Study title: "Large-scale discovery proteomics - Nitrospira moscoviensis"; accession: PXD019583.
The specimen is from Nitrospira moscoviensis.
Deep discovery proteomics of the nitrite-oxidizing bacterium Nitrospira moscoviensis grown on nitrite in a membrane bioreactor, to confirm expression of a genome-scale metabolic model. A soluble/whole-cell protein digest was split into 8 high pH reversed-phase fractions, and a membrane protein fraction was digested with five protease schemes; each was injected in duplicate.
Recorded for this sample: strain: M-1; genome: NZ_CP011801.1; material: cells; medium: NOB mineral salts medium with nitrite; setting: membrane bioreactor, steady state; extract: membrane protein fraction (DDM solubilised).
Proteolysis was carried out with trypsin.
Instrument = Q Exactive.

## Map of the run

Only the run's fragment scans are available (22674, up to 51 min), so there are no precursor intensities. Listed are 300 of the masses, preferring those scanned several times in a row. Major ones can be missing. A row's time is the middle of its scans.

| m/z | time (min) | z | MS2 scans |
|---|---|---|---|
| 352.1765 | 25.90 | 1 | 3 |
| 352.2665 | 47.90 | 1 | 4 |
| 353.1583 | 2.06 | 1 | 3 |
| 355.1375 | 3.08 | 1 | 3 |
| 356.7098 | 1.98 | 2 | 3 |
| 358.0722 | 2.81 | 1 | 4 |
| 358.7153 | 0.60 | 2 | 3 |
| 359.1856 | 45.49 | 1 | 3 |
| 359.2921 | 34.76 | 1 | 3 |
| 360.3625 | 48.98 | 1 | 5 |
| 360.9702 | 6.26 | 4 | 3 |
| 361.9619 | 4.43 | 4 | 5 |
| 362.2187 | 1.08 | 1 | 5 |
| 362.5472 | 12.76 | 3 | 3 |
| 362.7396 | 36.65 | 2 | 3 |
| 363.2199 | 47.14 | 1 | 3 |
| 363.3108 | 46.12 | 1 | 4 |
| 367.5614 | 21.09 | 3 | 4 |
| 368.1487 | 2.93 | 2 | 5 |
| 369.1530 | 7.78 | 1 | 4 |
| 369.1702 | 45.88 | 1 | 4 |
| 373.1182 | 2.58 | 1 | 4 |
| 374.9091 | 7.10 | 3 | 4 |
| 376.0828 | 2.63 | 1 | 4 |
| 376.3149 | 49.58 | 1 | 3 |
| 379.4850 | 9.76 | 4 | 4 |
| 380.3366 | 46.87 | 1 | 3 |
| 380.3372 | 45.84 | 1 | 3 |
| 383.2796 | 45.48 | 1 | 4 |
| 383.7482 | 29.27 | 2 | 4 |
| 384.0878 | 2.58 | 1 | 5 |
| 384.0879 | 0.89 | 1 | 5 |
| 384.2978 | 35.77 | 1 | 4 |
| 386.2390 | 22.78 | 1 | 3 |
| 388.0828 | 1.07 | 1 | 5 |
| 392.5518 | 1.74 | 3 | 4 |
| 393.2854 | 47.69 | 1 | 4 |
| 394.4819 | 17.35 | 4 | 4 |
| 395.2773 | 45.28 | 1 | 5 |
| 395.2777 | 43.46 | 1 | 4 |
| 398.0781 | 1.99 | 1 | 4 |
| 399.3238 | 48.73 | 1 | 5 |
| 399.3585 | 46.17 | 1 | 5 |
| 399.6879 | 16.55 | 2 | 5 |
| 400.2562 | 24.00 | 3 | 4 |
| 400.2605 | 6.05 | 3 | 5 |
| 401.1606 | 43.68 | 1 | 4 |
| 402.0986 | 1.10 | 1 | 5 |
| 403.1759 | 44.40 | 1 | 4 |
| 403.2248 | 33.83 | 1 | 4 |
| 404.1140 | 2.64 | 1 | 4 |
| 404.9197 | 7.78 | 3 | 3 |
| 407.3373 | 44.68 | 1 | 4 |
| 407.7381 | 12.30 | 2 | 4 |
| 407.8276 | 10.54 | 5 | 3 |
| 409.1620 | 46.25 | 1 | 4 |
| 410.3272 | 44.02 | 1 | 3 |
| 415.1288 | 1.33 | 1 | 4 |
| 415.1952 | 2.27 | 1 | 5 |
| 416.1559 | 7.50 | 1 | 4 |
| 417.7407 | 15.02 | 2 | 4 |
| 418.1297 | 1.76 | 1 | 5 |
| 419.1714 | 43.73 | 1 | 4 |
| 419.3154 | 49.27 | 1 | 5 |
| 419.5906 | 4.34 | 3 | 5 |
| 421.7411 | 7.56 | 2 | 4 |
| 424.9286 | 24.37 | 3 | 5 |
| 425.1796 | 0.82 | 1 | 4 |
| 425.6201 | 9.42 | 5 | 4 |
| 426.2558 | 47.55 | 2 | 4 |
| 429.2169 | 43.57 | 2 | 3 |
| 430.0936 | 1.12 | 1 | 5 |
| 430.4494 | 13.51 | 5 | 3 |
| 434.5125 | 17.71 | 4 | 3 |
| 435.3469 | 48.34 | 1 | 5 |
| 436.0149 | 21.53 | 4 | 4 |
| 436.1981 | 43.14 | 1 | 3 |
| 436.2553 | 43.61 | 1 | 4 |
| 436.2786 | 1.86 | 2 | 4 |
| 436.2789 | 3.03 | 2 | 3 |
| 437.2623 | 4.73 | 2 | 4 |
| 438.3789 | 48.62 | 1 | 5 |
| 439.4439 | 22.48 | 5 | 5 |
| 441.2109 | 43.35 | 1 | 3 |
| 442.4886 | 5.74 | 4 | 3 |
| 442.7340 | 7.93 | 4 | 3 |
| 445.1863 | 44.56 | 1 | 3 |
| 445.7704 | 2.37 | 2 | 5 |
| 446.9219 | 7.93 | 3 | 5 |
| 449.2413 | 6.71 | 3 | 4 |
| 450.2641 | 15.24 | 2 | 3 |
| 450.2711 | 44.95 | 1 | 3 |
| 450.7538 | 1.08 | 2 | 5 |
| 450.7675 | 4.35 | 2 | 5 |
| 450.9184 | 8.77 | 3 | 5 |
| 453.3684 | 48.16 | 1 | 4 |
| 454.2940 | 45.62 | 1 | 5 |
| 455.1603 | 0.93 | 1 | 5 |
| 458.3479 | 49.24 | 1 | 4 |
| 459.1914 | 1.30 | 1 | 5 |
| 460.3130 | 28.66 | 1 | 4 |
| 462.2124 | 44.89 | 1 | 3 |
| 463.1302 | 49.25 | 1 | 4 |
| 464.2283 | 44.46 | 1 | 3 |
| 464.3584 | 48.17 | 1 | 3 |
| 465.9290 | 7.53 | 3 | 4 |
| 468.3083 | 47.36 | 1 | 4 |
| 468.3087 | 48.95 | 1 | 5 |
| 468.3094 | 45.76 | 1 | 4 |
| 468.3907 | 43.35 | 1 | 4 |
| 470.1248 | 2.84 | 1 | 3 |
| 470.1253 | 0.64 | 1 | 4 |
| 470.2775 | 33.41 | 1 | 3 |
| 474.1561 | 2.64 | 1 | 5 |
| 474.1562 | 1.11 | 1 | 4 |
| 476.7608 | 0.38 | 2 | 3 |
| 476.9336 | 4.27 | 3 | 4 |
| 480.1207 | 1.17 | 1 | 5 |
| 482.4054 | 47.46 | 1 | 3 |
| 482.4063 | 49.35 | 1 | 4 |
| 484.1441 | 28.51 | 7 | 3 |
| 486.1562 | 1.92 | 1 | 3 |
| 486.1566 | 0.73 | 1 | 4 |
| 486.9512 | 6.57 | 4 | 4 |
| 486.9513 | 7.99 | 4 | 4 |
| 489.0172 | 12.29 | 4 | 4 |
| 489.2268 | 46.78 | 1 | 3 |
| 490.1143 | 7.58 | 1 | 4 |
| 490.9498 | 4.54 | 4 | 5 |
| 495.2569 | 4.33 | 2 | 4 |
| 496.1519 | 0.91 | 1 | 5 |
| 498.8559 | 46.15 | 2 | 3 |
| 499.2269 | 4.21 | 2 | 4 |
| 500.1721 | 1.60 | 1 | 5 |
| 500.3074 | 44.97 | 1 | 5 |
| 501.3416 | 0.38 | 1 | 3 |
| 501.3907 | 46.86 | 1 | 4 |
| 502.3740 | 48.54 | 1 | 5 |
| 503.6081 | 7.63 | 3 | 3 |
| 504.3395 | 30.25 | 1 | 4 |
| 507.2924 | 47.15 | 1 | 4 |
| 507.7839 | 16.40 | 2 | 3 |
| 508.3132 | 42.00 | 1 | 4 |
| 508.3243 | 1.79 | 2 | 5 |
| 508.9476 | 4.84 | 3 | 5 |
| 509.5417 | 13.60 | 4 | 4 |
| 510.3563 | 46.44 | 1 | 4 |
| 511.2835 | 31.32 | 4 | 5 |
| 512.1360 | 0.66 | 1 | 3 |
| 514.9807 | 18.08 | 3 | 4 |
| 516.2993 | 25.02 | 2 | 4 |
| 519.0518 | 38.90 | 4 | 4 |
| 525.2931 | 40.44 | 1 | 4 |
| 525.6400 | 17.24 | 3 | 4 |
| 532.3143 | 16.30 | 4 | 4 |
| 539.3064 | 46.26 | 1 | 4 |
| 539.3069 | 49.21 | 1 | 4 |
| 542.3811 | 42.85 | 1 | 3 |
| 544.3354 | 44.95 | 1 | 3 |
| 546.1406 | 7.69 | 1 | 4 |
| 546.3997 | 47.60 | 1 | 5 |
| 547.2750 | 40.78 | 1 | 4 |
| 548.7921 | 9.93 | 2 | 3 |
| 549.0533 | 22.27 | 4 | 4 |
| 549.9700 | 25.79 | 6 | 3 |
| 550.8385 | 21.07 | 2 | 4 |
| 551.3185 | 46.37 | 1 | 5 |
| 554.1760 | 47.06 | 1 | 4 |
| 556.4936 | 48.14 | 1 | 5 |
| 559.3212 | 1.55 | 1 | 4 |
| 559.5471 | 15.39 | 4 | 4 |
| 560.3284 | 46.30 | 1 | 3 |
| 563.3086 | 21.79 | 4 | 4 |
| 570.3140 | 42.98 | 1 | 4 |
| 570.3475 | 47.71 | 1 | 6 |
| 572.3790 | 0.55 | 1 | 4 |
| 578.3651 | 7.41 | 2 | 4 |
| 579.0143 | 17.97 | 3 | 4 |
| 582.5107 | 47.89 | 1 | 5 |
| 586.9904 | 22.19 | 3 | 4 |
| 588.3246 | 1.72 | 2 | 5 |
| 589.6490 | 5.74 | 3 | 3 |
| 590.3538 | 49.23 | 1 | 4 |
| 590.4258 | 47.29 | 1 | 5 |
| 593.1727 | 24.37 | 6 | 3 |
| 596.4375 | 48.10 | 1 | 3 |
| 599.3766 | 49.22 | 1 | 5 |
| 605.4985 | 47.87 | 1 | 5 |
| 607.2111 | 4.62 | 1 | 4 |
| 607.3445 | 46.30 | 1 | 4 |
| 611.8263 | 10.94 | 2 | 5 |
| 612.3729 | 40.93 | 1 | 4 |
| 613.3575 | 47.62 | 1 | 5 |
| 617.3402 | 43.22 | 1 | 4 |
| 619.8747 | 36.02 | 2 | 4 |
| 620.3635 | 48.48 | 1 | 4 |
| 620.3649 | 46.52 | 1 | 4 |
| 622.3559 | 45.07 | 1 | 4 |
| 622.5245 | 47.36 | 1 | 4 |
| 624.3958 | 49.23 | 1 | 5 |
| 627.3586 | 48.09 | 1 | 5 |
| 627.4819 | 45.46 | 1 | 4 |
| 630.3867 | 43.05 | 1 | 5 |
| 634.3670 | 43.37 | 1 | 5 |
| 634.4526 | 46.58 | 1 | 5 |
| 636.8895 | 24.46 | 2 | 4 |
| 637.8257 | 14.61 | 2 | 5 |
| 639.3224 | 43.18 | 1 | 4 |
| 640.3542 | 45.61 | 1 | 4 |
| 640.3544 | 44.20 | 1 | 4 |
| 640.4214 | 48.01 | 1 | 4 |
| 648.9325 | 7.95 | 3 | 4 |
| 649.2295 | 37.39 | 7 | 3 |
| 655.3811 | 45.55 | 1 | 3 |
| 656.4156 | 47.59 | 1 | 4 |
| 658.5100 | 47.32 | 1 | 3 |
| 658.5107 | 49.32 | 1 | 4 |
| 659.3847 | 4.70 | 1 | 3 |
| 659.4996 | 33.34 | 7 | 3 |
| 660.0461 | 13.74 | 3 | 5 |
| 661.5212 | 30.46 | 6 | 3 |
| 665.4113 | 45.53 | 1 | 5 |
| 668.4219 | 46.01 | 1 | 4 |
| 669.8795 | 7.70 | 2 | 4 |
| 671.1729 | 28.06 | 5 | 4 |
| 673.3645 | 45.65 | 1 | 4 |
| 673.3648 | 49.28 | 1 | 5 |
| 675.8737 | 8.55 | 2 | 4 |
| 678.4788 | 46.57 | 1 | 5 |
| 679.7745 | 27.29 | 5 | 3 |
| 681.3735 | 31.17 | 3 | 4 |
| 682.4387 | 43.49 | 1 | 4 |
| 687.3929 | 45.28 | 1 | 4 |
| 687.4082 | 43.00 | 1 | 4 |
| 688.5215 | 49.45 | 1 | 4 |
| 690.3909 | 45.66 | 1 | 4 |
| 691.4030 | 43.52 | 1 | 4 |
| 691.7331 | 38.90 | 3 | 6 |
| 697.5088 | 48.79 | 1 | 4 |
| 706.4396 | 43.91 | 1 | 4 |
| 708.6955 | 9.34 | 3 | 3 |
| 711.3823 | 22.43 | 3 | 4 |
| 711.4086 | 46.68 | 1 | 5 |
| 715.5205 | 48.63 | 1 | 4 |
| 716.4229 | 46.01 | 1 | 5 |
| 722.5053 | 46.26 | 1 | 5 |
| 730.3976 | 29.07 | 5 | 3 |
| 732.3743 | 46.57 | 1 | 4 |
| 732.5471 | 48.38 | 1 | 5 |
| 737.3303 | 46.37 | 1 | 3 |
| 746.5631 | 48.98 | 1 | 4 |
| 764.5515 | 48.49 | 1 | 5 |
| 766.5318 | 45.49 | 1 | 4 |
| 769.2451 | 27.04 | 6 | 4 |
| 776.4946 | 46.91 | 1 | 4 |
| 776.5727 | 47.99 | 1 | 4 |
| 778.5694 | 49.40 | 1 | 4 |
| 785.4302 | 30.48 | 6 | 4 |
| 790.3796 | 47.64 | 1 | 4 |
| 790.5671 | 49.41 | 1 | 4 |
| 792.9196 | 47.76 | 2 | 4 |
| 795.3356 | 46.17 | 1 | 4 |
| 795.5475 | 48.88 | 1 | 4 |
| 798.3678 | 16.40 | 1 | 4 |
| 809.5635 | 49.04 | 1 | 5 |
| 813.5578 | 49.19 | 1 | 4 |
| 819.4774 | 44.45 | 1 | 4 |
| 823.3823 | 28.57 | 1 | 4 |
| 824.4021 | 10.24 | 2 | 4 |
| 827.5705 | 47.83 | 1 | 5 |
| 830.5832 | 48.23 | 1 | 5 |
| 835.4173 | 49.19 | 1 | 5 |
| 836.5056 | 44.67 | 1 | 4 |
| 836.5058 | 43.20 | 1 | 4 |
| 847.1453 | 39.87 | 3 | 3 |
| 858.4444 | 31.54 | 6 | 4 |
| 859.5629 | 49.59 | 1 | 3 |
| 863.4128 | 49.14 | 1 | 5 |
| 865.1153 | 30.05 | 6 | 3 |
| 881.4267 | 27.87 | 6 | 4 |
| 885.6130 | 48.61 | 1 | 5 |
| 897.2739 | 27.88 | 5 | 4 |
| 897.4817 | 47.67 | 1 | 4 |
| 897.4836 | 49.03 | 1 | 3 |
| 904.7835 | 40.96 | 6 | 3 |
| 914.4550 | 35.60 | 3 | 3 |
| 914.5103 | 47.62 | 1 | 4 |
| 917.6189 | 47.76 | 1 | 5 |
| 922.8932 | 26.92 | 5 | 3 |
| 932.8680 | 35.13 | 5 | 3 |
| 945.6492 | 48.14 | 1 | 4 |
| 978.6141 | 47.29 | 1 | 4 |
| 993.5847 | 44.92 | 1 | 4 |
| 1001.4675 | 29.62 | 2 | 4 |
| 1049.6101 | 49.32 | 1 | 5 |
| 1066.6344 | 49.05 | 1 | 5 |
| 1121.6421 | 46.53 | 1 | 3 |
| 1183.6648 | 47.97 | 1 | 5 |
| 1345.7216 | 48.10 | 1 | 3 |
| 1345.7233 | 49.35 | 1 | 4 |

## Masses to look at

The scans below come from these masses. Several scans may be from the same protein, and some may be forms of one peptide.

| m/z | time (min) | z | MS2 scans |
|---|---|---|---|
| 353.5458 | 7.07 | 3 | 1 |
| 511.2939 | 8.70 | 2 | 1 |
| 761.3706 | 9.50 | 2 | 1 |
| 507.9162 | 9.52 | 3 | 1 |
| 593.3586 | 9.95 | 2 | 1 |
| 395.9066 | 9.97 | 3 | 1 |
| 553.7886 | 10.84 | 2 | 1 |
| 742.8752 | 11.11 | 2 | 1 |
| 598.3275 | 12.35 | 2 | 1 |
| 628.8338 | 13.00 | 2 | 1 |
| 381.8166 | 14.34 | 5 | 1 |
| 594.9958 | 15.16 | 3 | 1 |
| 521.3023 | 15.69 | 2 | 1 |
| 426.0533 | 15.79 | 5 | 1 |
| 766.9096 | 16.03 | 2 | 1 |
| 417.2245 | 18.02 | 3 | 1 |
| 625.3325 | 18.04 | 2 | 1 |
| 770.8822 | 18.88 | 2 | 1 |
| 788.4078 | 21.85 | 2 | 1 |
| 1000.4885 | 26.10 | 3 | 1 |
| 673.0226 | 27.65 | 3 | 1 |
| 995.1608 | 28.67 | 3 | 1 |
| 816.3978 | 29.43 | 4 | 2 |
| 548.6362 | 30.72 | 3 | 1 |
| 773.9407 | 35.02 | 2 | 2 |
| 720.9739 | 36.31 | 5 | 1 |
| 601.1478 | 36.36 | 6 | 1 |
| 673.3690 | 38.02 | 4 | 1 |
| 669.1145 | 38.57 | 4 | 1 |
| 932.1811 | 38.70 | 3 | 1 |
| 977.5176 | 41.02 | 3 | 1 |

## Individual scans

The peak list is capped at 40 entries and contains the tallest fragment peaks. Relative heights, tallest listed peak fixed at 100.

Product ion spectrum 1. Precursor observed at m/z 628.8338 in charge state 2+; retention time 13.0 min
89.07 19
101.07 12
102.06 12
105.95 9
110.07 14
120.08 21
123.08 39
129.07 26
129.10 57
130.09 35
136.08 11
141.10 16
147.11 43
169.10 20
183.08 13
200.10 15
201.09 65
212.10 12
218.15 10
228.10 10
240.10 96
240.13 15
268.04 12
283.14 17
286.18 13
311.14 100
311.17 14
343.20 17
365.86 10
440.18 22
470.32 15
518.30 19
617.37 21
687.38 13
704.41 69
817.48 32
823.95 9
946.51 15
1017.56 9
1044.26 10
Call: [Gln->pyro-Glu]-QQAELSVRNTK, confident, 99%
Ions assigned: {"147.11": "y1 +K", "518.30": "y4 +RNT", "617.37": "y5 +V", "704.41": "y6 +S", "817.48": "y7 +L", "1017.56": "y9 +AE", "240.10": "b2 +[Gln->pyro-Glu]-QQ", "311.14": "b3 +A", "440.18": "b4 +E", "129.10": "y1-H2O", "130.09": "y1-NH3", "687.38": "y6-NH3", "212.10": "a2", "283.14": "a3", "183.08": "int(AE-H2O)", "200.10": "int(QA)", "201.09": "int(AE)", "101.07": "imm(Q)", "102.06": "imm(E)"}

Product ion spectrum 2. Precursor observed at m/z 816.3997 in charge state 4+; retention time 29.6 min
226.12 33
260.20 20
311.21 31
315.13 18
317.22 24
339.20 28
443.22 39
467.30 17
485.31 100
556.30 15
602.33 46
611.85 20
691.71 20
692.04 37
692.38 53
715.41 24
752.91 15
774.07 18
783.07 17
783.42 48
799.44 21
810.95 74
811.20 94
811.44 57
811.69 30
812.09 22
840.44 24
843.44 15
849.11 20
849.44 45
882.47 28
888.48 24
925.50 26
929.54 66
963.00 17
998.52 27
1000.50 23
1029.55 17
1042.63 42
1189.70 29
Call: not identified

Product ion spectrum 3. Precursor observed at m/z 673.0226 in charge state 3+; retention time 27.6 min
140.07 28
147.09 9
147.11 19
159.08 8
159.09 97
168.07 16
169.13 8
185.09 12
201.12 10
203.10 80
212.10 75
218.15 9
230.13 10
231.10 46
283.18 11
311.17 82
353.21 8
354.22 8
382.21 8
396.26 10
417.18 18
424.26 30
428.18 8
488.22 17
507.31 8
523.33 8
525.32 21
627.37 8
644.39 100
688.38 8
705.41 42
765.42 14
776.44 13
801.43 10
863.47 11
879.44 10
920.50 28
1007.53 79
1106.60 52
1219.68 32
Call: TEWAPNVLVSGSAPTFGRK, confident, 99%
Ions assigned: {"147.11": "y1 +K", "507.31": "y4 +FGR", "705.41": "y6 +PT", "353.21": "y6++", "776.44": "y7 +A", "863.47": "y8 +S", "920.50": "y9 +G", "1007.53": "y10 +S", "1106.60": "y11 +V", "1219.68": "y12 +L", "765.42": "y15++ +PNV", "231.10": "b2 +TE", "417.18": "b3 +W", "488.22": "b4 +A", "688.38": "y6-NH3", "203.10": "a2", "159.08": "int(SA)", "212.10": "int(PN)", "311.17": "int(PNV)", "382.21": "int(APNV)", "424.26": "int(PNVL)", "523.33": "int(PNVLV)", "159.09": "imm(W)"}

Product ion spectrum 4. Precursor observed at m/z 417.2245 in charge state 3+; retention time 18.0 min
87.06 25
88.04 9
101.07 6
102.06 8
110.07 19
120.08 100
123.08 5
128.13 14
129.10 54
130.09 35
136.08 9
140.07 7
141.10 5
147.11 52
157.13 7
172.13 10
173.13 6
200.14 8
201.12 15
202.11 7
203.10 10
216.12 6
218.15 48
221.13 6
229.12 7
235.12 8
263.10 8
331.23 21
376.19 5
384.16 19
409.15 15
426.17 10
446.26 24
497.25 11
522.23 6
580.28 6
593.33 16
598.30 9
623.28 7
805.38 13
Call: NGDRITFDIAK, confident, 99%
Ions assigned: {"147.11": "y1 +K", "218.15": "y2 +A", "331.23": "y3 +I", "446.26": "y4 +D", "593.33": "y5 +F", "129.10": "y1-H2O", "130.09": "y1-NH3", "200.14": "y2-H2O", "201.12": "y2-NH3", "426.17": "b4-NH3", "87.06": "a1", "229.12": "int(DI)", "263.10": "int(FD)", "376.19": "int(FDI)", "88.04": "imm(D)", "120.08": "imm(F)"}

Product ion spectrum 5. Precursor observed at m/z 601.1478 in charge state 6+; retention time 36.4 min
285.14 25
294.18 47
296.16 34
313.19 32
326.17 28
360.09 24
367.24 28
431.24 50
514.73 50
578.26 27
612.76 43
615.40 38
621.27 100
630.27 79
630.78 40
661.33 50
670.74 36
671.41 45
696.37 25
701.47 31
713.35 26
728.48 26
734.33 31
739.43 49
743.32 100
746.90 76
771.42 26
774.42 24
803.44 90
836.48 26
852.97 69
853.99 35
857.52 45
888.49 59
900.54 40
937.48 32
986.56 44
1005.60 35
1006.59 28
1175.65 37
Call: QYRQHEADSGSPEVQIAVLTNRIAYLTEHFK selected as M+1, probable, 90%
Ions assigned: {"294.18": "y2 +FK", "431.24": "y3 +H", "661.33": "y5 +TE", "774.42": "y6 +L", "937.48": "y7 +Y", "696.37": "y11++", "746.90": "y12++ +T", "803.44": "y13++ +L", "852.97": "y14++ +V", "888.49": "y15++ +A", "713.35": "b5", "514.73": "b8++ +EAD", "630.27": "b11++ +SGS", "743.32": "b13++ +PE", "621.27": "b11-H2O++", "734.33": "b13-H2O++", "285.14": "int(HF)", "313.19": "int(QIA)", "326.17": "int(PEV)"}

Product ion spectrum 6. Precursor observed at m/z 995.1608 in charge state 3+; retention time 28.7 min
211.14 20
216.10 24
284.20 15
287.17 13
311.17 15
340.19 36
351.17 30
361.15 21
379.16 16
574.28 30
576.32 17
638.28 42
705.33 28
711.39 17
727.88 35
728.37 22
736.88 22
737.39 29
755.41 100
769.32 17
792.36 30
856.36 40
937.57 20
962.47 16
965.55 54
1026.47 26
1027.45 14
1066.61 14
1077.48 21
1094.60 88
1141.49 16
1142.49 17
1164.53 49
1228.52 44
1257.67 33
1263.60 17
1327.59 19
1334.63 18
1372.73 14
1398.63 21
Call: AGIRAAGGTPIEYNTIAVSDGISMGTEGM[Oxidation]K, probable, 90%
Ions assigned: {"351.17": "y3 +GM[Oxidation]K", "638.28": "y6 +GTE", "769.32": "y7 +M", "856.36": "y8 +S", "1026.47": "y10 +GI", "1141.49": "y11 +D", "1228.52": "y12 +S", "1327.59": "y13 +V", "1398.63": "y14 +A", "755.41": "b9", "965.55": "b11 +PI", "1094.60": "b12 +E", "1257.67": "b13 +Y", "736.88": "b15++ +NT", "287.17": "y3-CH4SO", "574.28": "y6-CH4SO", "705.33": "y7-CH4SO", "792.36": "y8-CH4SO", "962.47": "y10-CH4SO", "1164.53": "y12-CH4SO", "1263.60": "y13-CH4SO", "1334.63": "y14-CH4SO", "727.88": "b15-H2O++", "728.37": "b15-NH3++", "937.57": "a11", "1066.61": "a12", "211.14": "int(PI)", "216.10": "int(NT)", "284.20": "int(IAV)", "340.19": "int(PIE)", "361.15": "int(YNT-H2O)", "379.16": "int(YNT)", "737.39": "b15++ 13C", "1142.49": "y11 13C"}

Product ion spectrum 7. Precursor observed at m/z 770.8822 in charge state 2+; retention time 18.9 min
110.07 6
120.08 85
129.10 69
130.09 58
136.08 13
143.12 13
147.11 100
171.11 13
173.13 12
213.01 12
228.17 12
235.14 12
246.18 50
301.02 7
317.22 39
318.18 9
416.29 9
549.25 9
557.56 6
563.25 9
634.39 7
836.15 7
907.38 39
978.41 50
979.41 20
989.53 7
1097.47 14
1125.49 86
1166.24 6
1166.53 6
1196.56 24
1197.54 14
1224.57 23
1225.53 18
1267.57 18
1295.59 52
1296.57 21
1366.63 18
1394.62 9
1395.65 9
Call: VYDREEDAFVAVK, probable, 90%
Ions assigned: {"147.11": "y1 +K", "246.18": "y2 +V", "317.22": "y3 +A", "416.29": "y4 +V", "634.39": "y6 +AF", "907.38": "b7", "978.41": "b8 +A", "1125.49": "b9 +F", "563.25": "b9++", "1224.57": "b10 +V", "1295.59": "b11 +A", "129.10": "y1-H2O", "130.09": "y1-NH3", "228.17": "y2-H2O", "235.14": "a2", "1196.56": "a10", "143.12": "int(VA-CO)", "171.11": "int(VA)", "318.18": "int(AFV)", "120.08": "imm(F)", "136.08": "imm(Y)"}

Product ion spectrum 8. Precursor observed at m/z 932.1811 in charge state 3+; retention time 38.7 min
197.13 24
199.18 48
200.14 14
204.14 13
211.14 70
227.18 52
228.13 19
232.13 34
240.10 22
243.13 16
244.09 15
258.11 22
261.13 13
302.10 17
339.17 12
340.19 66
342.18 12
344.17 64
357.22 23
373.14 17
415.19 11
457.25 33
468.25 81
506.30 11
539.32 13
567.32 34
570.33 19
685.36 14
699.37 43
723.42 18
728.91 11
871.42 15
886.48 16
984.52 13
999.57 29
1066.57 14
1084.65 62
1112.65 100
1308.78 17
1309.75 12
Call: ILYPIRENIPVM[Oxidation]LIDEGIPLEQVN, probable, 90%
Ions assigned: {"232.13": "y2 +VN", "699.37": "y6", "227.18": "b2 +IL", "999.57": "b8", "1112.65": "b9 +I", "1308.78": "b11 +PV", "342.18": "y3-H2O", "199.18": "a2", "1084.65": "a9", "302.10": "int(DEG)", "340.19": "int(PLE)", "344.17": "int(PVM[Oxidation])", "415.19": "int(IDEG)", "457.25": "int(IPVM[Oxidation])", "468.25": "int(PLEQ)", "567.32": "int(PLEQV)", "570.33": "int(PVM[Oxidation]LI)", "685.36": "int(PVM[Oxidation]LID)", "723.42": "int(PIRENI)"}

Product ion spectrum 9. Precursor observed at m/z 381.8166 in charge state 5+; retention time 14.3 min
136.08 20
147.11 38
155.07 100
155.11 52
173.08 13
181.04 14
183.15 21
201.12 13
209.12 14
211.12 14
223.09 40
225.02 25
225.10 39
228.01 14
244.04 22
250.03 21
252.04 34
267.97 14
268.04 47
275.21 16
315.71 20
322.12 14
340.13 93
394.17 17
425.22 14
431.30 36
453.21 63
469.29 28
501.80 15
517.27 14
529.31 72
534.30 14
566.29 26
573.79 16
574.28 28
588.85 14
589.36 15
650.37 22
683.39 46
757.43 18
Call: SHDLLVGPGRAPARAM[Oxidation]LK, likely, 75%
Ions assigned: {"147.11": "y1 +K", "225.10": "b2 +SH", "340.13": "b3 +D", "453.21": "b4 +L", "566.29": "b5 +L", "322.12": "b3-H2O", "425.22": "a4"}

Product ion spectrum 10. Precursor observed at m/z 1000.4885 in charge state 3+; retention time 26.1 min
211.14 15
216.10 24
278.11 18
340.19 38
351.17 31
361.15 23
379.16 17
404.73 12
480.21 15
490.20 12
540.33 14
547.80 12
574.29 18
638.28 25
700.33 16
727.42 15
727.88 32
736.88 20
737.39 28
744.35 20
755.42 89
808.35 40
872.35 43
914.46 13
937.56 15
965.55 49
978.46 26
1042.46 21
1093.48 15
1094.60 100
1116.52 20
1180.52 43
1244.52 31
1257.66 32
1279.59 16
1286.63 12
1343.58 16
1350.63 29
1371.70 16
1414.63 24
Compared with scan 6, this peptide measures about 15.98 Da heavier. The peaks in common include scan 6's b9, b11, b12, b13, b15++, y3 and y6. Moved by the same mass: scan 6's y8 to 872.35, y10 to 1042.46, y12 to 1244.52, y13 to 1343.58, y14 to 1414.63.
Call: AGIRAAGGTPIEYNTIAVSDGISM[Oxidation]GTEGM[Oxidation]K, confident, 99%
Ions assigned: {"351.17": "y3 +GM[Oxidation]K", "480.21": "y4 +E", "638.28": "y6 +GT", "872.35": "y8 +SM[Oxidation]", "1042.46": "y10 +GI", "1244.52": "y12 +SD", "1343.58": "y13 +V", "1414.63": "y14 +A", "540.33": "b6", "755.42": "b9 +GGT", "965.55": "b11 +PI", "1094.60": "b12 +E", "547.80": "b12++", "1257.66": "b13 +Y", "1371.70": "b14 +N", "736.88": "b15++ +T", "574.29": "y6-CH4SO", "808.35": "y8-CH4SO", "1180.52": "y12-CH4SO", "1279.59": "y13-CH4SO", "727.88": "b15-H2O++", "727.42": "a9", "937.56": "a11", "211.14": "int(PI)", "216.10": "int(NT)", "278.11": "int(YN)", "340.19": "int(PIE)", "361.15": "int(YNT-H2O)", "379.16": "int(YNT)"}

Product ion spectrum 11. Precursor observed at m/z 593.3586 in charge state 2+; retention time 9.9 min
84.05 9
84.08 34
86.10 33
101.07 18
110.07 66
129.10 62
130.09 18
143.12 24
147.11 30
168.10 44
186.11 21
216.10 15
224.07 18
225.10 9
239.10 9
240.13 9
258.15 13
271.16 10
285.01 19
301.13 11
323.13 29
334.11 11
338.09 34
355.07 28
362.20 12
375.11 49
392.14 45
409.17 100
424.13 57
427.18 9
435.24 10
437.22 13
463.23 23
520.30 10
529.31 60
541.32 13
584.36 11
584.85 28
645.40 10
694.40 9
Call: RRLDVALSQK, probable, 90%
Ions assigned: {"147.11": "y1 +K", "362.20": "y3 +SQ", "645.40": "y6 +VAL", "541.32": "b4", "520.30": "b9++", "129.10": "y1-H2O", "130.09": "y1-NH3", "258.15": "y2-NH3", "694.40": "b6-NH3", "584.36": "parent-H2O++", "584.85": "parent-NH3++", "84.05": "imm(Q-NH3)", "84.08": "imm(K-NH3)", "86.10": "imm(L/I)", "101.07": "imm(Q)"}

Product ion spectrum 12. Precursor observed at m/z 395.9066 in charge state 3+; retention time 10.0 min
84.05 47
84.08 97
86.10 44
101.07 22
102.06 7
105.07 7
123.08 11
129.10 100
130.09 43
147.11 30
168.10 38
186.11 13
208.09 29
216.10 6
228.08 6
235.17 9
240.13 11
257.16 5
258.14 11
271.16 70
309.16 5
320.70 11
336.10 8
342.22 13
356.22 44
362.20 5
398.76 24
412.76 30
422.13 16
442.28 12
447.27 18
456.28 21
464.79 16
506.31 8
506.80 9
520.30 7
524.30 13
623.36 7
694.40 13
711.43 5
The same neutral mass as scan 11, at another charge and at about the same time. Recurring here: that scan's b9++, y1 and y3.
Call: RRLDVALSQK, confident, 99%
Ions assigned: {"147.11": "y1 +K", "362.20": "y3 +SQ", "271.16": "b4++", "320.70": "b5++ +V", "711.43": "b6 +A", "356.22": "b6++", "412.76": "b7++ +L", "456.28": "b8++ +S", "520.30": "b9++ +Q", "129.10": "y1-H2O", "130.09": "y1-NH3", "257.16": "y2-H2O", "258.14": "y2-NH3", "524.30": "b4-NH3", "623.36": "b5-NH3", "694.40": "b6-NH3", "447.27": "b8-H2O++", "216.10": "int(SQ)", "84.05": "imm(Q-NH3)", "84.08": "imm(K-NH3)", "86.10": "imm(L/I)", "101.07": "imm(Q)"}

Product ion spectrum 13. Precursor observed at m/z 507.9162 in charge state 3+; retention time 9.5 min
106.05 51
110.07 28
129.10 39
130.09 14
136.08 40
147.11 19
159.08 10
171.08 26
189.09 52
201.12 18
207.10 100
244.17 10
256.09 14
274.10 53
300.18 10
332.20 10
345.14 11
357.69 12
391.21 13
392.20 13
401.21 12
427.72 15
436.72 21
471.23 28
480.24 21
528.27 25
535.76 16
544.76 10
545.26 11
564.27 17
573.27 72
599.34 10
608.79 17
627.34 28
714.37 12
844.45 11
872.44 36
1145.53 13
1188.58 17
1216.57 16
Call: YARHVSSASEGAVTS, confident, 99%
Ions assigned: {"106.05": "y1 +S", "207.10": "y2 +T", "391.21": "b3 +YAR", "528.27": "b4 +H", "627.34": "b5 +V", "714.37": "b6 +S", "357.69": "b6++", "401.21": "b7++ +S", "872.44": "b8 +A", "436.72": "b8++", "480.24": "b9++ +S", "544.76": "b10++ +E", "1145.53": "b11 +G", "573.27": "b11++", "1216.57": "b12 +A", "608.79": "b12++", "189.09": "y2-H2O", "545.26": "y6-H2O", "392.20": "b7-H2O++", "427.72": "b8-H2O++", "471.23": "b9-H2O++", "535.76": "b10-H2O++", "564.27": "b11-H2O++", "599.34": "a5", "844.45": "a8", "1188.58": "a12", "159.08": "int(SA)", "201.12": "int(VT)", "256.09": "int(SEG-H2O)", "274.10": "int(SEG)", "345.14": "int(ASEG)", "110.07": "imm(H)", "136.08": "imm(Y)"}

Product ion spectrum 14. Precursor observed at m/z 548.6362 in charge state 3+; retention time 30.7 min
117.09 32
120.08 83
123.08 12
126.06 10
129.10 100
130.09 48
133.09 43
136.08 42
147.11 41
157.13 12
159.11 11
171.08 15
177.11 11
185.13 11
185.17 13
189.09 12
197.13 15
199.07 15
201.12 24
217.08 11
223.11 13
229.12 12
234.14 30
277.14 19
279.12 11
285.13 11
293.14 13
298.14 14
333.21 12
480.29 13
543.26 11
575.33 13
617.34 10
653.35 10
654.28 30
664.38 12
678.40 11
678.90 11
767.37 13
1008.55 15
Call: ESVAQRLLEHFVSK selected as M+1, confident, 99%
Ions assigned: {"147.11": "y1 +K", "234.14": "y2 +S", "333.21": "y3 +V", "480.29": "y4 +F", "617.34": "y5 +H", "664.38": "y11++", "217.08": "b2 +ES", "129.10": "y1-H2O", "130.09": "y1-NH3", "199.07": "b2-H2O", "298.14": "b3-H2O", "1008.55": "b9-H2O", "189.09": "a2", "120.08": "imm(F)"}

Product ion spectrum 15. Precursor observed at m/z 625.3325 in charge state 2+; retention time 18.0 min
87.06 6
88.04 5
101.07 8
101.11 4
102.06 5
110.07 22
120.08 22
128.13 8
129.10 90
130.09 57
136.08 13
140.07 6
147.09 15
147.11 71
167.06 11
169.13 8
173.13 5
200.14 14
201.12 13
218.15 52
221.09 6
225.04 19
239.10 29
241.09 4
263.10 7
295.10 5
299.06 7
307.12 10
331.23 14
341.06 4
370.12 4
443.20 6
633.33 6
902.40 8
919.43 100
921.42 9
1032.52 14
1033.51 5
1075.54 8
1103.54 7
The same neutral mass as scan 4, at another charge and at about the same time. Shared peaks include that scan's y1, y2 and y3.
Call: NGDRITFDIAK, probable, 90%
Ions assigned: {"147.11": "y1 +K", "218.15": "y2 +A", "331.23": "y3 +I", "443.20": "b4", "919.43": "b8", "1032.52": "b9 +I", "1103.54": "b10 +A", "129.10": "y1-H2O", "130.09": "y1-NH3", "200.14": "y2-H2O", "201.12": "y2-NH3", "902.40": "b8-NH3", "87.06": "a1", "263.10": "int(FD)", "88.04": "imm(D)", "101.11": "imm(K)", "120.08": "imm(F)"}

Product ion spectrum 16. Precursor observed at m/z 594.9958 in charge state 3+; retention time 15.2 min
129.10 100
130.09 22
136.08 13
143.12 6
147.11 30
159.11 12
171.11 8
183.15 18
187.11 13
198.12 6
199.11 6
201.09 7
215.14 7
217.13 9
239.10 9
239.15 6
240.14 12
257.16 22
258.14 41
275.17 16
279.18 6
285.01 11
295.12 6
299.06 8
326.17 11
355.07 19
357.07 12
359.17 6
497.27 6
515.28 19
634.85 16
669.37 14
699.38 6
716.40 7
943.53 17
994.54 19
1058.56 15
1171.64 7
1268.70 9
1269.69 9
Call: KSVAEPLDGGLVRADQK, confident, 99%
Ions assigned: {"147.11": "y1 +K", "275.17": "y2 +Q", "716.40": "y6", "943.53": "y9 +GGL", "1058.56": "y10 +D", "1171.64": "y11 +L", "1268.70": "y12 +P", "634.85": "y12++", "515.28": "b5", "258.14": "b5++", "129.10": "y1-H2O", "130.09": "y1-NH3", "257.16": "y2-H2O", "198.12": "b2-H2O", "199.11": "b2-NH3", "497.27": "b5-H2O", "326.17": "int(PLD)", "1269.69": "y12 13C"}

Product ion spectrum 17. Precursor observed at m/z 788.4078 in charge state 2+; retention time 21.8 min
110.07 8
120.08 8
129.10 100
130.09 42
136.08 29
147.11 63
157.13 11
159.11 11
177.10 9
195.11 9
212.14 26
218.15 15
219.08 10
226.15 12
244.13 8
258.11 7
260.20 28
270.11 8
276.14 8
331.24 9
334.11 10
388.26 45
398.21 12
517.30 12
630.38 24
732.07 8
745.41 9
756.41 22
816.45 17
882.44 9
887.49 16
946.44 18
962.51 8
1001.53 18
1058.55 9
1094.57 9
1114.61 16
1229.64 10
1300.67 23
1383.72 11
Call: KM[Oxidation]ADLNAADLEGAIK, confident, 99%
Ions assigned: {"147.11": "y1 +K", "260.20": "y2 +I", "331.24": "y3 +A", "388.26": "y4 +G", "517.30": "y5 +E", "630.38": "y6 +L", "745.41": "y7 +D", "816.45": "y8 +A", "887.49": "y9 +A", "1001.53": "y10 +N", "1114.61": "y11 +L", "1229.64": "y12 +D", "1300.67": "y13 +A", "276.14": "b2 +KM[Oxidation]", "946.44": "b9", "129.10": "y1-H2O", "130.09": "y1-NH3", "1383.72": "y14-CH4SO", "212.14": "b2-CH4SO", "398.21": "b4-CH4SO", "882.44": "b9-CH4SO", "756.41": "parent-CH4SO++", "219.08": "int(M[Oxidation]A)", "258.11": "int(AAD)", "334.11": "int(M[Oxidation]AD)"}

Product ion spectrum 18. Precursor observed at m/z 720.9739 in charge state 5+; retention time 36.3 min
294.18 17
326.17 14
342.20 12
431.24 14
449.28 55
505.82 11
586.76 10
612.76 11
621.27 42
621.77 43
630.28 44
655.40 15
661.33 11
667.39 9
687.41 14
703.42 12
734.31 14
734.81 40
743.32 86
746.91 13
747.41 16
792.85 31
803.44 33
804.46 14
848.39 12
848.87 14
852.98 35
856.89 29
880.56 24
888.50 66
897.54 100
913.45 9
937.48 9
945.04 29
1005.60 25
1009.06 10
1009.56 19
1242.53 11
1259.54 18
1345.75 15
Call: QYRQHEADSGSPEVQIAVLTNRIAYLTEHFK, probable, 90%
Ions assigned: {"294.18": "y2 +FK", "431.24": "y3 +H", "661.33": "y5 +TE", "937.48": "y7 +YL", "746.91": "y12++", "803.44": "y13++ +L", "852.98": "y14++ +V", "888.50": "y15++ +A", "945.04": "y16++ +I", "1009.06": "y17++ +Q", "586.76": "b10++", "1259.54": "b11 +S", "630.28": "b11++", "743.32": "b13++ +PE", "792.85": "b14++ +V", "856.89": "b15++ +Q", "1242.53": "b11-NH3", "621.27": "b11-H2O++", "734.81": "b13-NH3++", "326.17": "int(PEV)", "621.77": "b11-H2O++ 13C", "747.41": "y12++ 13C"}

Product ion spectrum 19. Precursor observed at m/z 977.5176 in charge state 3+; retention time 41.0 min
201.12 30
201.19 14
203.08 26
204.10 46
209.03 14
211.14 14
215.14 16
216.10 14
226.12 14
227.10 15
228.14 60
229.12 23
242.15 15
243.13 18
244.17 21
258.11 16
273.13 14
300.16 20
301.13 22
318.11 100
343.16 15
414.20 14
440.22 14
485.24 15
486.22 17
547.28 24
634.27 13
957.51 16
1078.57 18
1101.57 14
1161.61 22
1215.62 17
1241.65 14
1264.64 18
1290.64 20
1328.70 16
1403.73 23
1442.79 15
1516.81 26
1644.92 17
Call: MADLNAADLEGAIKIIEGTARSMGVVVQG selected as M+1, probable, 90%
Ions assigned: {"204.10": "y2 +QG", "1161.61": "y12", "1290.64": "y13 +E", "1403.73": "y14 +I", "1516.81": "y15 +I", "1644.92": "y16 +K", "203.08": "b2 +MA", "318.11": "b3 +D", "1264.64": "b25++", "1241.65": "y25-NH3++", "242.15": "int(GAI)", "258.11": "int(AAD)", "300.16": "int(ADL)", "414.20": "int(ADLN)"}

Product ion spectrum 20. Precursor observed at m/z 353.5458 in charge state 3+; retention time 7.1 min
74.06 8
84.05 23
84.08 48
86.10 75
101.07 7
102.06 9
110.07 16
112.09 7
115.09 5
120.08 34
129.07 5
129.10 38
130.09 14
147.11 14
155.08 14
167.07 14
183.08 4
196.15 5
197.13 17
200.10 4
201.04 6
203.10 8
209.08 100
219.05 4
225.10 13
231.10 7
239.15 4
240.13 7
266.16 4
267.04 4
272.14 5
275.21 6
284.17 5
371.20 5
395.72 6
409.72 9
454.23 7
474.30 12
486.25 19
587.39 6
Call: QLTEIAQKK, confident, 98%
Ions assigned: {"147.11": "y1 +K", "74.06": "y1++", "275.21": "y2 +K", "474.30": "y4 +AQ", "587.39": "y5 +I", "129.10": "y1-H2O", "130.09": "y1-NH3", "454.23": "b4-H2O", "101.07": "a1", "84.05": "imm(E-H2O)", "84.08": "imm(K-NH3)", "86.10": "imm(L/I)", "102.06": "imm(E)"}

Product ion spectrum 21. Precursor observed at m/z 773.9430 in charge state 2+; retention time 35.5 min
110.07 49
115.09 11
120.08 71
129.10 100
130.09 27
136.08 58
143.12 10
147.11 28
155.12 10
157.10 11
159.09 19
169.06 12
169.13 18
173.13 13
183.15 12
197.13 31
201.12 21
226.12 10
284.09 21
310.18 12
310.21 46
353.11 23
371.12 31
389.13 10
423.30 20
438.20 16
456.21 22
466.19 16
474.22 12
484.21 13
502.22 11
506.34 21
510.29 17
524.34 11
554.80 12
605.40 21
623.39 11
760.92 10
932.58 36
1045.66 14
Call: EGDSIIPVIITVYK, confident, 99%
Ions assigned: {"147.11": "y1 +K", "310.18": "y2 +Y", "510.29": "y4 +TV", "932.58": "y8", "1045.66": "y9 +I", "623.39": "y11++ +SI", "389.13": "b4", "502.22": "b5 +I", "129.10": "y1-H2O", "130.09": "y1-NH3", "169.06": "b2-H2O", "284.09": "b3-H2O", "371.12": "b4-H2O", "484.21": "b5-H2O", "474.22": "a5", "310.21": "int(IPV)", "423.30": "int(IIPV)", "524.34": "int(PVIIT)", "136.08": "imm(Y)"}

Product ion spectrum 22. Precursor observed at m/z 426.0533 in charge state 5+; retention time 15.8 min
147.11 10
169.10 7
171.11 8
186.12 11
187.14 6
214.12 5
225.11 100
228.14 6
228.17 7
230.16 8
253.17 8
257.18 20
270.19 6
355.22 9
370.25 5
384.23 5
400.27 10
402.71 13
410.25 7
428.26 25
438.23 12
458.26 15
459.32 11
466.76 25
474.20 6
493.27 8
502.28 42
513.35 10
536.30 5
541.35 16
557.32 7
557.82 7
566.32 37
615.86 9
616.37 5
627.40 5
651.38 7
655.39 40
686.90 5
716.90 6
Call: none found

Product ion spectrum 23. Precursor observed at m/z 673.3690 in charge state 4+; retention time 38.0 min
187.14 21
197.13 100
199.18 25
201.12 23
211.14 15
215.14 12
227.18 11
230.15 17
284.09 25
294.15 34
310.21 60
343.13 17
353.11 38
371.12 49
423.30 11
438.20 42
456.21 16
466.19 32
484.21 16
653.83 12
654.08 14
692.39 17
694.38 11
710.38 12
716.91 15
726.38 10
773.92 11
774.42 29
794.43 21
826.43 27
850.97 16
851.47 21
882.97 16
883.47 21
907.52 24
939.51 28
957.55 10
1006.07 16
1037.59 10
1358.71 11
Call: EGDSIIPVIITVYKDRSFTFIM[Oxidation]K selected as M+2, possible, 60%
Ions assigned: {"294.15": "y2 +M[Oxidation]K", "726.38": "y11++", "826.43": "y13++ +TV", "882.97": "y14++ +I", "939.51": "y15++ +I", "1037.59": "b10", "230.15": "y2-CH4SO", "694.38": "y11-CH4SO++", "794.43": "y13-CH4SO++", "850.97": "y14-CH4SO++", "907.52": "y15-CH4SO++", "284.09": "b3-H2O", "371.12": "b4-H2O", "484.21": "b5-H2O", "310.21": "int(IPV)", "423.30": "int(IIPV)", "851.47": "y14-CH4SO++ 13C", "883.47": "y14++ 13C"}

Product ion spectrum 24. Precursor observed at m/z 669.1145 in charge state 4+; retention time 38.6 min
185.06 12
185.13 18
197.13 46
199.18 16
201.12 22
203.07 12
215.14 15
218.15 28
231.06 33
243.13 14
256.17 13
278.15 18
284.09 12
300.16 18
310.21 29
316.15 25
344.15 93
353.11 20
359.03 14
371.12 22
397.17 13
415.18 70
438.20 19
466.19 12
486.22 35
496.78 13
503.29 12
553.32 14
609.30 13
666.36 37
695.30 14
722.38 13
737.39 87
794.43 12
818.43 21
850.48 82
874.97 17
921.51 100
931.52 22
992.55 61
Call: EGDSIIPVIITVYKDRSFTFIMK selected as M+1, possible, 60%
Ions assigned: {"278.15": "y2 +MK", "818.43": "y13++", "874.97": "y14++ +I", "931.52": "y15++ +I", "284.09": "b3-H2O", "371.12": "b4-H2O"}

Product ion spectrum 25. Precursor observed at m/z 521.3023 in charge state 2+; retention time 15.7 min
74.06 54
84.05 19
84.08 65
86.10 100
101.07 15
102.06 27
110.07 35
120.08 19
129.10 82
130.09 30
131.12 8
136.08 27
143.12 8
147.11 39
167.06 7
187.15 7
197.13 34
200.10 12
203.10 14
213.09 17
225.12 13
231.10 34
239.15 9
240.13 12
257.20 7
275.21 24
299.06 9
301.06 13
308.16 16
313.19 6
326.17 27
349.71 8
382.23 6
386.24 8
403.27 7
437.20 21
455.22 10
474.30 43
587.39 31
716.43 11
Against scan 20, this peptide measures about 17.03 Da lighter. Shared peaks include that scan's y1, y2, y4 and y5.
Call: [Gln->pyro-Glu]-QLTEIAQKK, confident, 99%
Ions assigned: {"147.11": "y1 +K", "275.21": "y2 +K", "403.27": "y3 +Q", "474.30": "y4 +A", "587.39": "y5 +I", "716.43": "y6 +E", "225.12": "b2 +[Gln->pyro-Glu]-QL", "326.17": "b3 +T", "455.22": "b4 +E", "129.10": "y1-H2O", "130.09": "y1-NH3", "257.20": "y2-H2O", "386.24": "y3-NH3", "349.71": "y6-H2O++", "308.16": "b3-H2O", "437.20": "b4-H2O", "84.05": "a1", "197.13": "a2", "200.10": "int(AQ)", "203.10": "int(TE-CO)", "213.09": "int(TE-H2O)", "231.10": "int(TE)", "313.19": "int(IAQ)", "74.06": "imm(T)", "84.08": "imm(K-NH3)", "86.10": "imm(L/I)", "101.07": "imm(Q)", "102.06": "imm(E)"}

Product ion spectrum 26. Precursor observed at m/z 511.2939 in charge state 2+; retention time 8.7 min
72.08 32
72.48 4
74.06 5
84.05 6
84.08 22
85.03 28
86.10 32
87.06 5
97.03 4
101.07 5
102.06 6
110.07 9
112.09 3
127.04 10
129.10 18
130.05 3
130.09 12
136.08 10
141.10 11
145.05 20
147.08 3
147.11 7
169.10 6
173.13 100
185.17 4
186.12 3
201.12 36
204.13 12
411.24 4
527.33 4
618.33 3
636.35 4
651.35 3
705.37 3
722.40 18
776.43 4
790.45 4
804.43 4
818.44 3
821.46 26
Call: TARTTSKQK selected as M+1, unlikely, 25%; [Formyl]-LLHALNQGK, unlikely, 20%
More than one peptide fits the precursor and some of the fragments.
Ions assigned for the leading candidate: {"147.11": "y1 +K", "129.10": "y1-H2O", "130.09": "y1-NH3", "74.06": "a1", "84.05": "imm(Q-NH3)", "84.08": "imm(K-NH3)", "101.07": "imm(Q)", "112.09": "imm(R-NH3)"}

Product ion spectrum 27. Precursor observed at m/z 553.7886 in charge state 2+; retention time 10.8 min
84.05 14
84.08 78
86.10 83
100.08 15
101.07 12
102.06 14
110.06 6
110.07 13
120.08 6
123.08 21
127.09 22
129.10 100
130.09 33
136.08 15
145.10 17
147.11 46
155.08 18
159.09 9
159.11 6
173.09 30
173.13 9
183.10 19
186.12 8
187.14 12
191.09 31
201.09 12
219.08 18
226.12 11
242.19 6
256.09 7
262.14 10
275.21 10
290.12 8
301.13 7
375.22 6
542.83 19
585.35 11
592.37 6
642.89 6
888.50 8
Call: M[Oxidation]AAEWNLKK, confident, 99%
Ions assigned: {"147.11": "y1 +K", "275.21": "y2 +K", "888.50": "y7", "219.08": "b2 +M[Oxidation]A", "290.12": "b3 +A", "129.10": "y1-H2O", "130.09": "y1-NH3", "155.08": "b2-CH4SO", "226.12": "b3-CH4SO", "191.09": "a2", "84.05": "imm(E-H2O)", "84.08": "imm(K-NH3)", "86.10": "imm(L/I)", "102.06": "imm(E)", "159.09": "imm(W)"}

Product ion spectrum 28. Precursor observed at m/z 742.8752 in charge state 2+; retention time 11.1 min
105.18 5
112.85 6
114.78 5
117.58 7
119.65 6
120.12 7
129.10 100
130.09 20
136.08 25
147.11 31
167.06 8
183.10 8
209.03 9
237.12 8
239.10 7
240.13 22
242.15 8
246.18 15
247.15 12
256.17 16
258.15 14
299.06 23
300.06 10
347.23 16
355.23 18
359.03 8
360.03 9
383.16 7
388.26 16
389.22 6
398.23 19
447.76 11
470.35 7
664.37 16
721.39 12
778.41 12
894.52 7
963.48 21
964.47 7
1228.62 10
Call: KETYGQGGPGYTVK, confident, 99%
Ions assigned: {"147.11": "y1 +K", "246.18": "y2 +V", "347.23": "y3 +T", "664.37": "y6 +PGY", "721.39": "y7 +G", "778.41": "y8 +G", "258.15": "b2 +KE", "129.10": "y1-H2O", "130.09": "y1-NH3", "240.13": "b2-H2O", "136.08": "imm(Y)"}

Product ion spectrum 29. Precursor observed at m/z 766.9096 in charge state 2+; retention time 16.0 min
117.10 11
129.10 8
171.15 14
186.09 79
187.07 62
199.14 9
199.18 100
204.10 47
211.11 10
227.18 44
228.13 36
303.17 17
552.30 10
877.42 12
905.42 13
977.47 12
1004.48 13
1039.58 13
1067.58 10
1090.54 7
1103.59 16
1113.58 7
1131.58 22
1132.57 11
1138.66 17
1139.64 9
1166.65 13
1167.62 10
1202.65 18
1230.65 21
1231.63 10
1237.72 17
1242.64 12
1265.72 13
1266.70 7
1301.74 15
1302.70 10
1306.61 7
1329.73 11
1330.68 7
Call: IIEGTARSM[Oxidation]GVVVQG, probable, 90%
Ions assigned: {"204.10": "y2 +QG", "303.17": "y3 +V", "227.18": "b2 +II", "1131.58": "b11", "1230.65": "b12 +V", "1329.73": "b13 +V", "186.09": "y2-H2O", "187.07": "y2-NH3", "1242.64": "y13-CH4SO", "1113.58": "b11-H2O", "1166.65": "b12-CH4SO", "1265.72": "b13-CH4SO", "199.18": "a2", "1103.59": "a11", "1202.65": "a12", "171.15": "int(VV-CO)", "199.14": "int(VV)", "228.13": "int(VQ)"}

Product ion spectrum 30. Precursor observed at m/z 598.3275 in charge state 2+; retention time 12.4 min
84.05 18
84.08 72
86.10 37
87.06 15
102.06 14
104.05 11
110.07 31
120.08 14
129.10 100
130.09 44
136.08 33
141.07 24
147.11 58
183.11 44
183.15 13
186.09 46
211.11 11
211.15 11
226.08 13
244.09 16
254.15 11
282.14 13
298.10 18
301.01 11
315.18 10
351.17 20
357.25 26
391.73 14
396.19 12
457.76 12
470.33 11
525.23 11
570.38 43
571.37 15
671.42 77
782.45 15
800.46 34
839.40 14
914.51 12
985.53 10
Call: [Gln->pyro-Glu]-QVANETGRPLK, confident, 99%
Ions assigned: {"147.11": "y1 +K", "357.25": "y3 +PL", "570.38": "y5 +GR", "671.42": "y6 +T", "800.46": "y7 +E", "914.51": "y8 +N", "457.76": "y8++", "211.11": "b2 +[Gln->pyro-Glu]-QV", "282.14": "b3 +A", "396.19": "b4 +N", "525.23": "b5 +E", "839.40": "b8 +TGR", "129.10": "y1-H2O", "130.09": "y1-NH3", "782.45": "y7-H2O", "391.73": "y7-H2O++", "84.05": "a1", "183.11": "a2", "254.15": "a3", "183.15": "int(PL-CO)", "186.09": "int(AN)", "211.15": "int(PL)", "226.08": "int(NE-H2O)", "244.09": "int(NE)", "315.18": "int(TGR)", "84.08": "imm(K-NH3)", "86.10": "imm(L/I)", "87.06": "imm(N)", "102.06": "imm(E)"}

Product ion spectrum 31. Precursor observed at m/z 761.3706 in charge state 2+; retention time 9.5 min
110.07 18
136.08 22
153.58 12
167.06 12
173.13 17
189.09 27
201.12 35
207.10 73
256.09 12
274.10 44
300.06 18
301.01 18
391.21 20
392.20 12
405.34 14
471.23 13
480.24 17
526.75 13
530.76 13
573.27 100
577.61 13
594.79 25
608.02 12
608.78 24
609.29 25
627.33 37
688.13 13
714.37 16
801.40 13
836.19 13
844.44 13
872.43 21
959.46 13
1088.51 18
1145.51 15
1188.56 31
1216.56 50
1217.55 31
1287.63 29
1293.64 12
Same neutral mass as scan 13, in a different charge state and at about the same time. The peaks in common include that scan's b6, b8, b9++, b11, b11++, b12, b12++ and y2.
Call: YARHVSSASEGAVTS, confident, 99%
Ions assigned: {"207.10": "y2 +TS", "1287.63": "y13", "391.21": "b3 +YAR", "627.33": "b5 +HV", "714.37": "b6 +S", "801.40": "b7 +S", "872.43": "b8 +A", "959.46": "b9 +S", "480.24": "b9++", "1088.51": "b10 +E", "1145.51": "b11 +G", "573.27": "b11++", "1216.56": "b12 +A", "608.78": "b12++", "189.09": "y2-H2O", "392.20": "b7-H2O++", "471.23": "b9-H2O++", "844.44": "a8", "173.13": "int(VT-CO)", "201.12": "int(VT)", "256.09": "int(SEG-H2O)", "274.10": "int(SEG)", "110.07": "imm(H)", "136.08": "imm(Y)", "609.29": "b12++ 13C"}

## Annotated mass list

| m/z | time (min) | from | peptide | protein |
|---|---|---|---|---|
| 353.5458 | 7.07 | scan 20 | QLTEIAQKK | rplK |
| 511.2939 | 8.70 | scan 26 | TARTTSKQK selected as M+1 (only a guess) | - |
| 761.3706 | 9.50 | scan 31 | YARHVSSASEGAVTS | ilvD |
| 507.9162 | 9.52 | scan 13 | YARHVSSASEGAVTS | ilvD |
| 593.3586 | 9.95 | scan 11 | RRLDVALSQK | ilvD |
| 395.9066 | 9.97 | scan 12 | RRLDVALSQK | ilvD |
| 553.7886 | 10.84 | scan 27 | M[Oxidation]AAEWNLKK | HTH cro/C1-type domain-containing protein (A0A0K2GEX3) |
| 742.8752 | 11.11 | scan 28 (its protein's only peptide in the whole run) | KETYGQGGPGYTVK | ppiA (rests on one peptide) |
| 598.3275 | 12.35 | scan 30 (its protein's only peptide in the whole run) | [Gln->pyro-Glu]-QVANETGRPLK | Putative nickel insertion protein (A0A0K2G7U4) (rests on one peptide) |
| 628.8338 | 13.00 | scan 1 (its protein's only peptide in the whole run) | [Gln->pyro-Glu]-QQAELSVRNTK | Putative Cytochrome c biogenesis protein, ResB-like (A0A0K2G842) (rests on one peptide) |
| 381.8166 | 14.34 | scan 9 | SHDLLVGPGRAPARAM[Oxidation]LK (uncertain) | ilvD, if the peptide is right |
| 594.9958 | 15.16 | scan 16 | KSVAEPLDGGLVRADQK | Uncharacterized protein (A0A0K2G6W1) |
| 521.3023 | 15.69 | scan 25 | [Gln->pyro-Glu]-QLTEIAQKK | rplK |
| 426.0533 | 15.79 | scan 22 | unassigned | - |
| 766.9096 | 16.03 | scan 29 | IIEGTARSM[Oxidation]GVVVQG | rplK |
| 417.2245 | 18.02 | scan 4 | NGDRITFDIAK | ilvD |
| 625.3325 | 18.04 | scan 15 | NGDRITFDIAK | ilvD |
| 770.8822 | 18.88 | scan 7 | VYDREEDAFVAVK | ilvD |
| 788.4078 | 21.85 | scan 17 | KM[Oxidation]ADLNAADLEGAIK | rplK |
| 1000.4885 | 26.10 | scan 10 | AGIRAAGGTPIEYNTIAVSDGISM[Oxidation]GTEGM[Oxidation]K | ilvD |
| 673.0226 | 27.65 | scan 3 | TEWAPNVLVSGSAPTFGRK | ttgC |
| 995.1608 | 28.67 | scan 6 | AGIRAAGGTPIEYNTIAVSDGISMGTEGM[Oxidation]K | ilvD |
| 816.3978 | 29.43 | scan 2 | unassigned | - |
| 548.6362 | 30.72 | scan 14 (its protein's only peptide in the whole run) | ESVAQRLLEHFVSK selected as M+1 | Putative Cytochrome c biogenesis protein, ResB-like (A0A0K2G842) (rests on one peptide) |
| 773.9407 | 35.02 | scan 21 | EGDSIIPVIITVYK | rplK |
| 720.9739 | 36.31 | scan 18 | QYRQHEADSGSPEVQIAVLTNRIAYLTEHFK | rpsO |
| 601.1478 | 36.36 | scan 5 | QYRQHEADSGSPEVQIAVLTNRIAYLTEHFK selected as M+1 | rpsO |
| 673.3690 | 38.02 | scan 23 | EGDSIIPVIITVYKDRSFTFIM[Oxidation]K selected as M+2 (uncertain) | rplK, if the peptide is right |
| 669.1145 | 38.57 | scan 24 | EGDSIIPVIITVYKDRSFTFIMK selected as M+1 (uncertain) | rplK, if the peptide is right |
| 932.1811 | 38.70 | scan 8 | ILYPIRENIPVM[Oxidation]LIDEGIPLEQVN | Uncharacterized protein (A0A0K2G6W1) |
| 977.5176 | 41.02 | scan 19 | MADLNAADLEGAIKIIEGTARSMGVVVQG selected as M+1 | rplK |

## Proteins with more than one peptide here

- Scans 1 and 14: 2 peptides of Putative Cytochrome c biogenesis protein, ResB-like (NITMOv2_0705, A0A0K2G842). These scans cover residues 135-159 of its 478 residues.
- Scans 4, 6, 7, 10, 11, 12, 13, 15 and 31: 5 peptides of Dihydroxy-acid dehydratase (ilvD, A0A0K2GGT9). These scans cover residues 65-94, 410-422, 499-519 and 543-557 of its 557 residues. Scan 9 may belong here too.
- Scans 8 and 16: 2 peptides of Uncharacterized protein (NITMOv2_0249, A0A0K2G6W1). These scans cover residues 46-86 of its 86 residues.
- Scans 17, 19, 20, 21, 25 and 29: 5 peptides of Large ribosomal subunit protein uL11 (rplK, A0A0K2G9T3). These scans cover residues 49-62 and 104-141 of its 141 residues. Scans 23 and 24 may belong here too.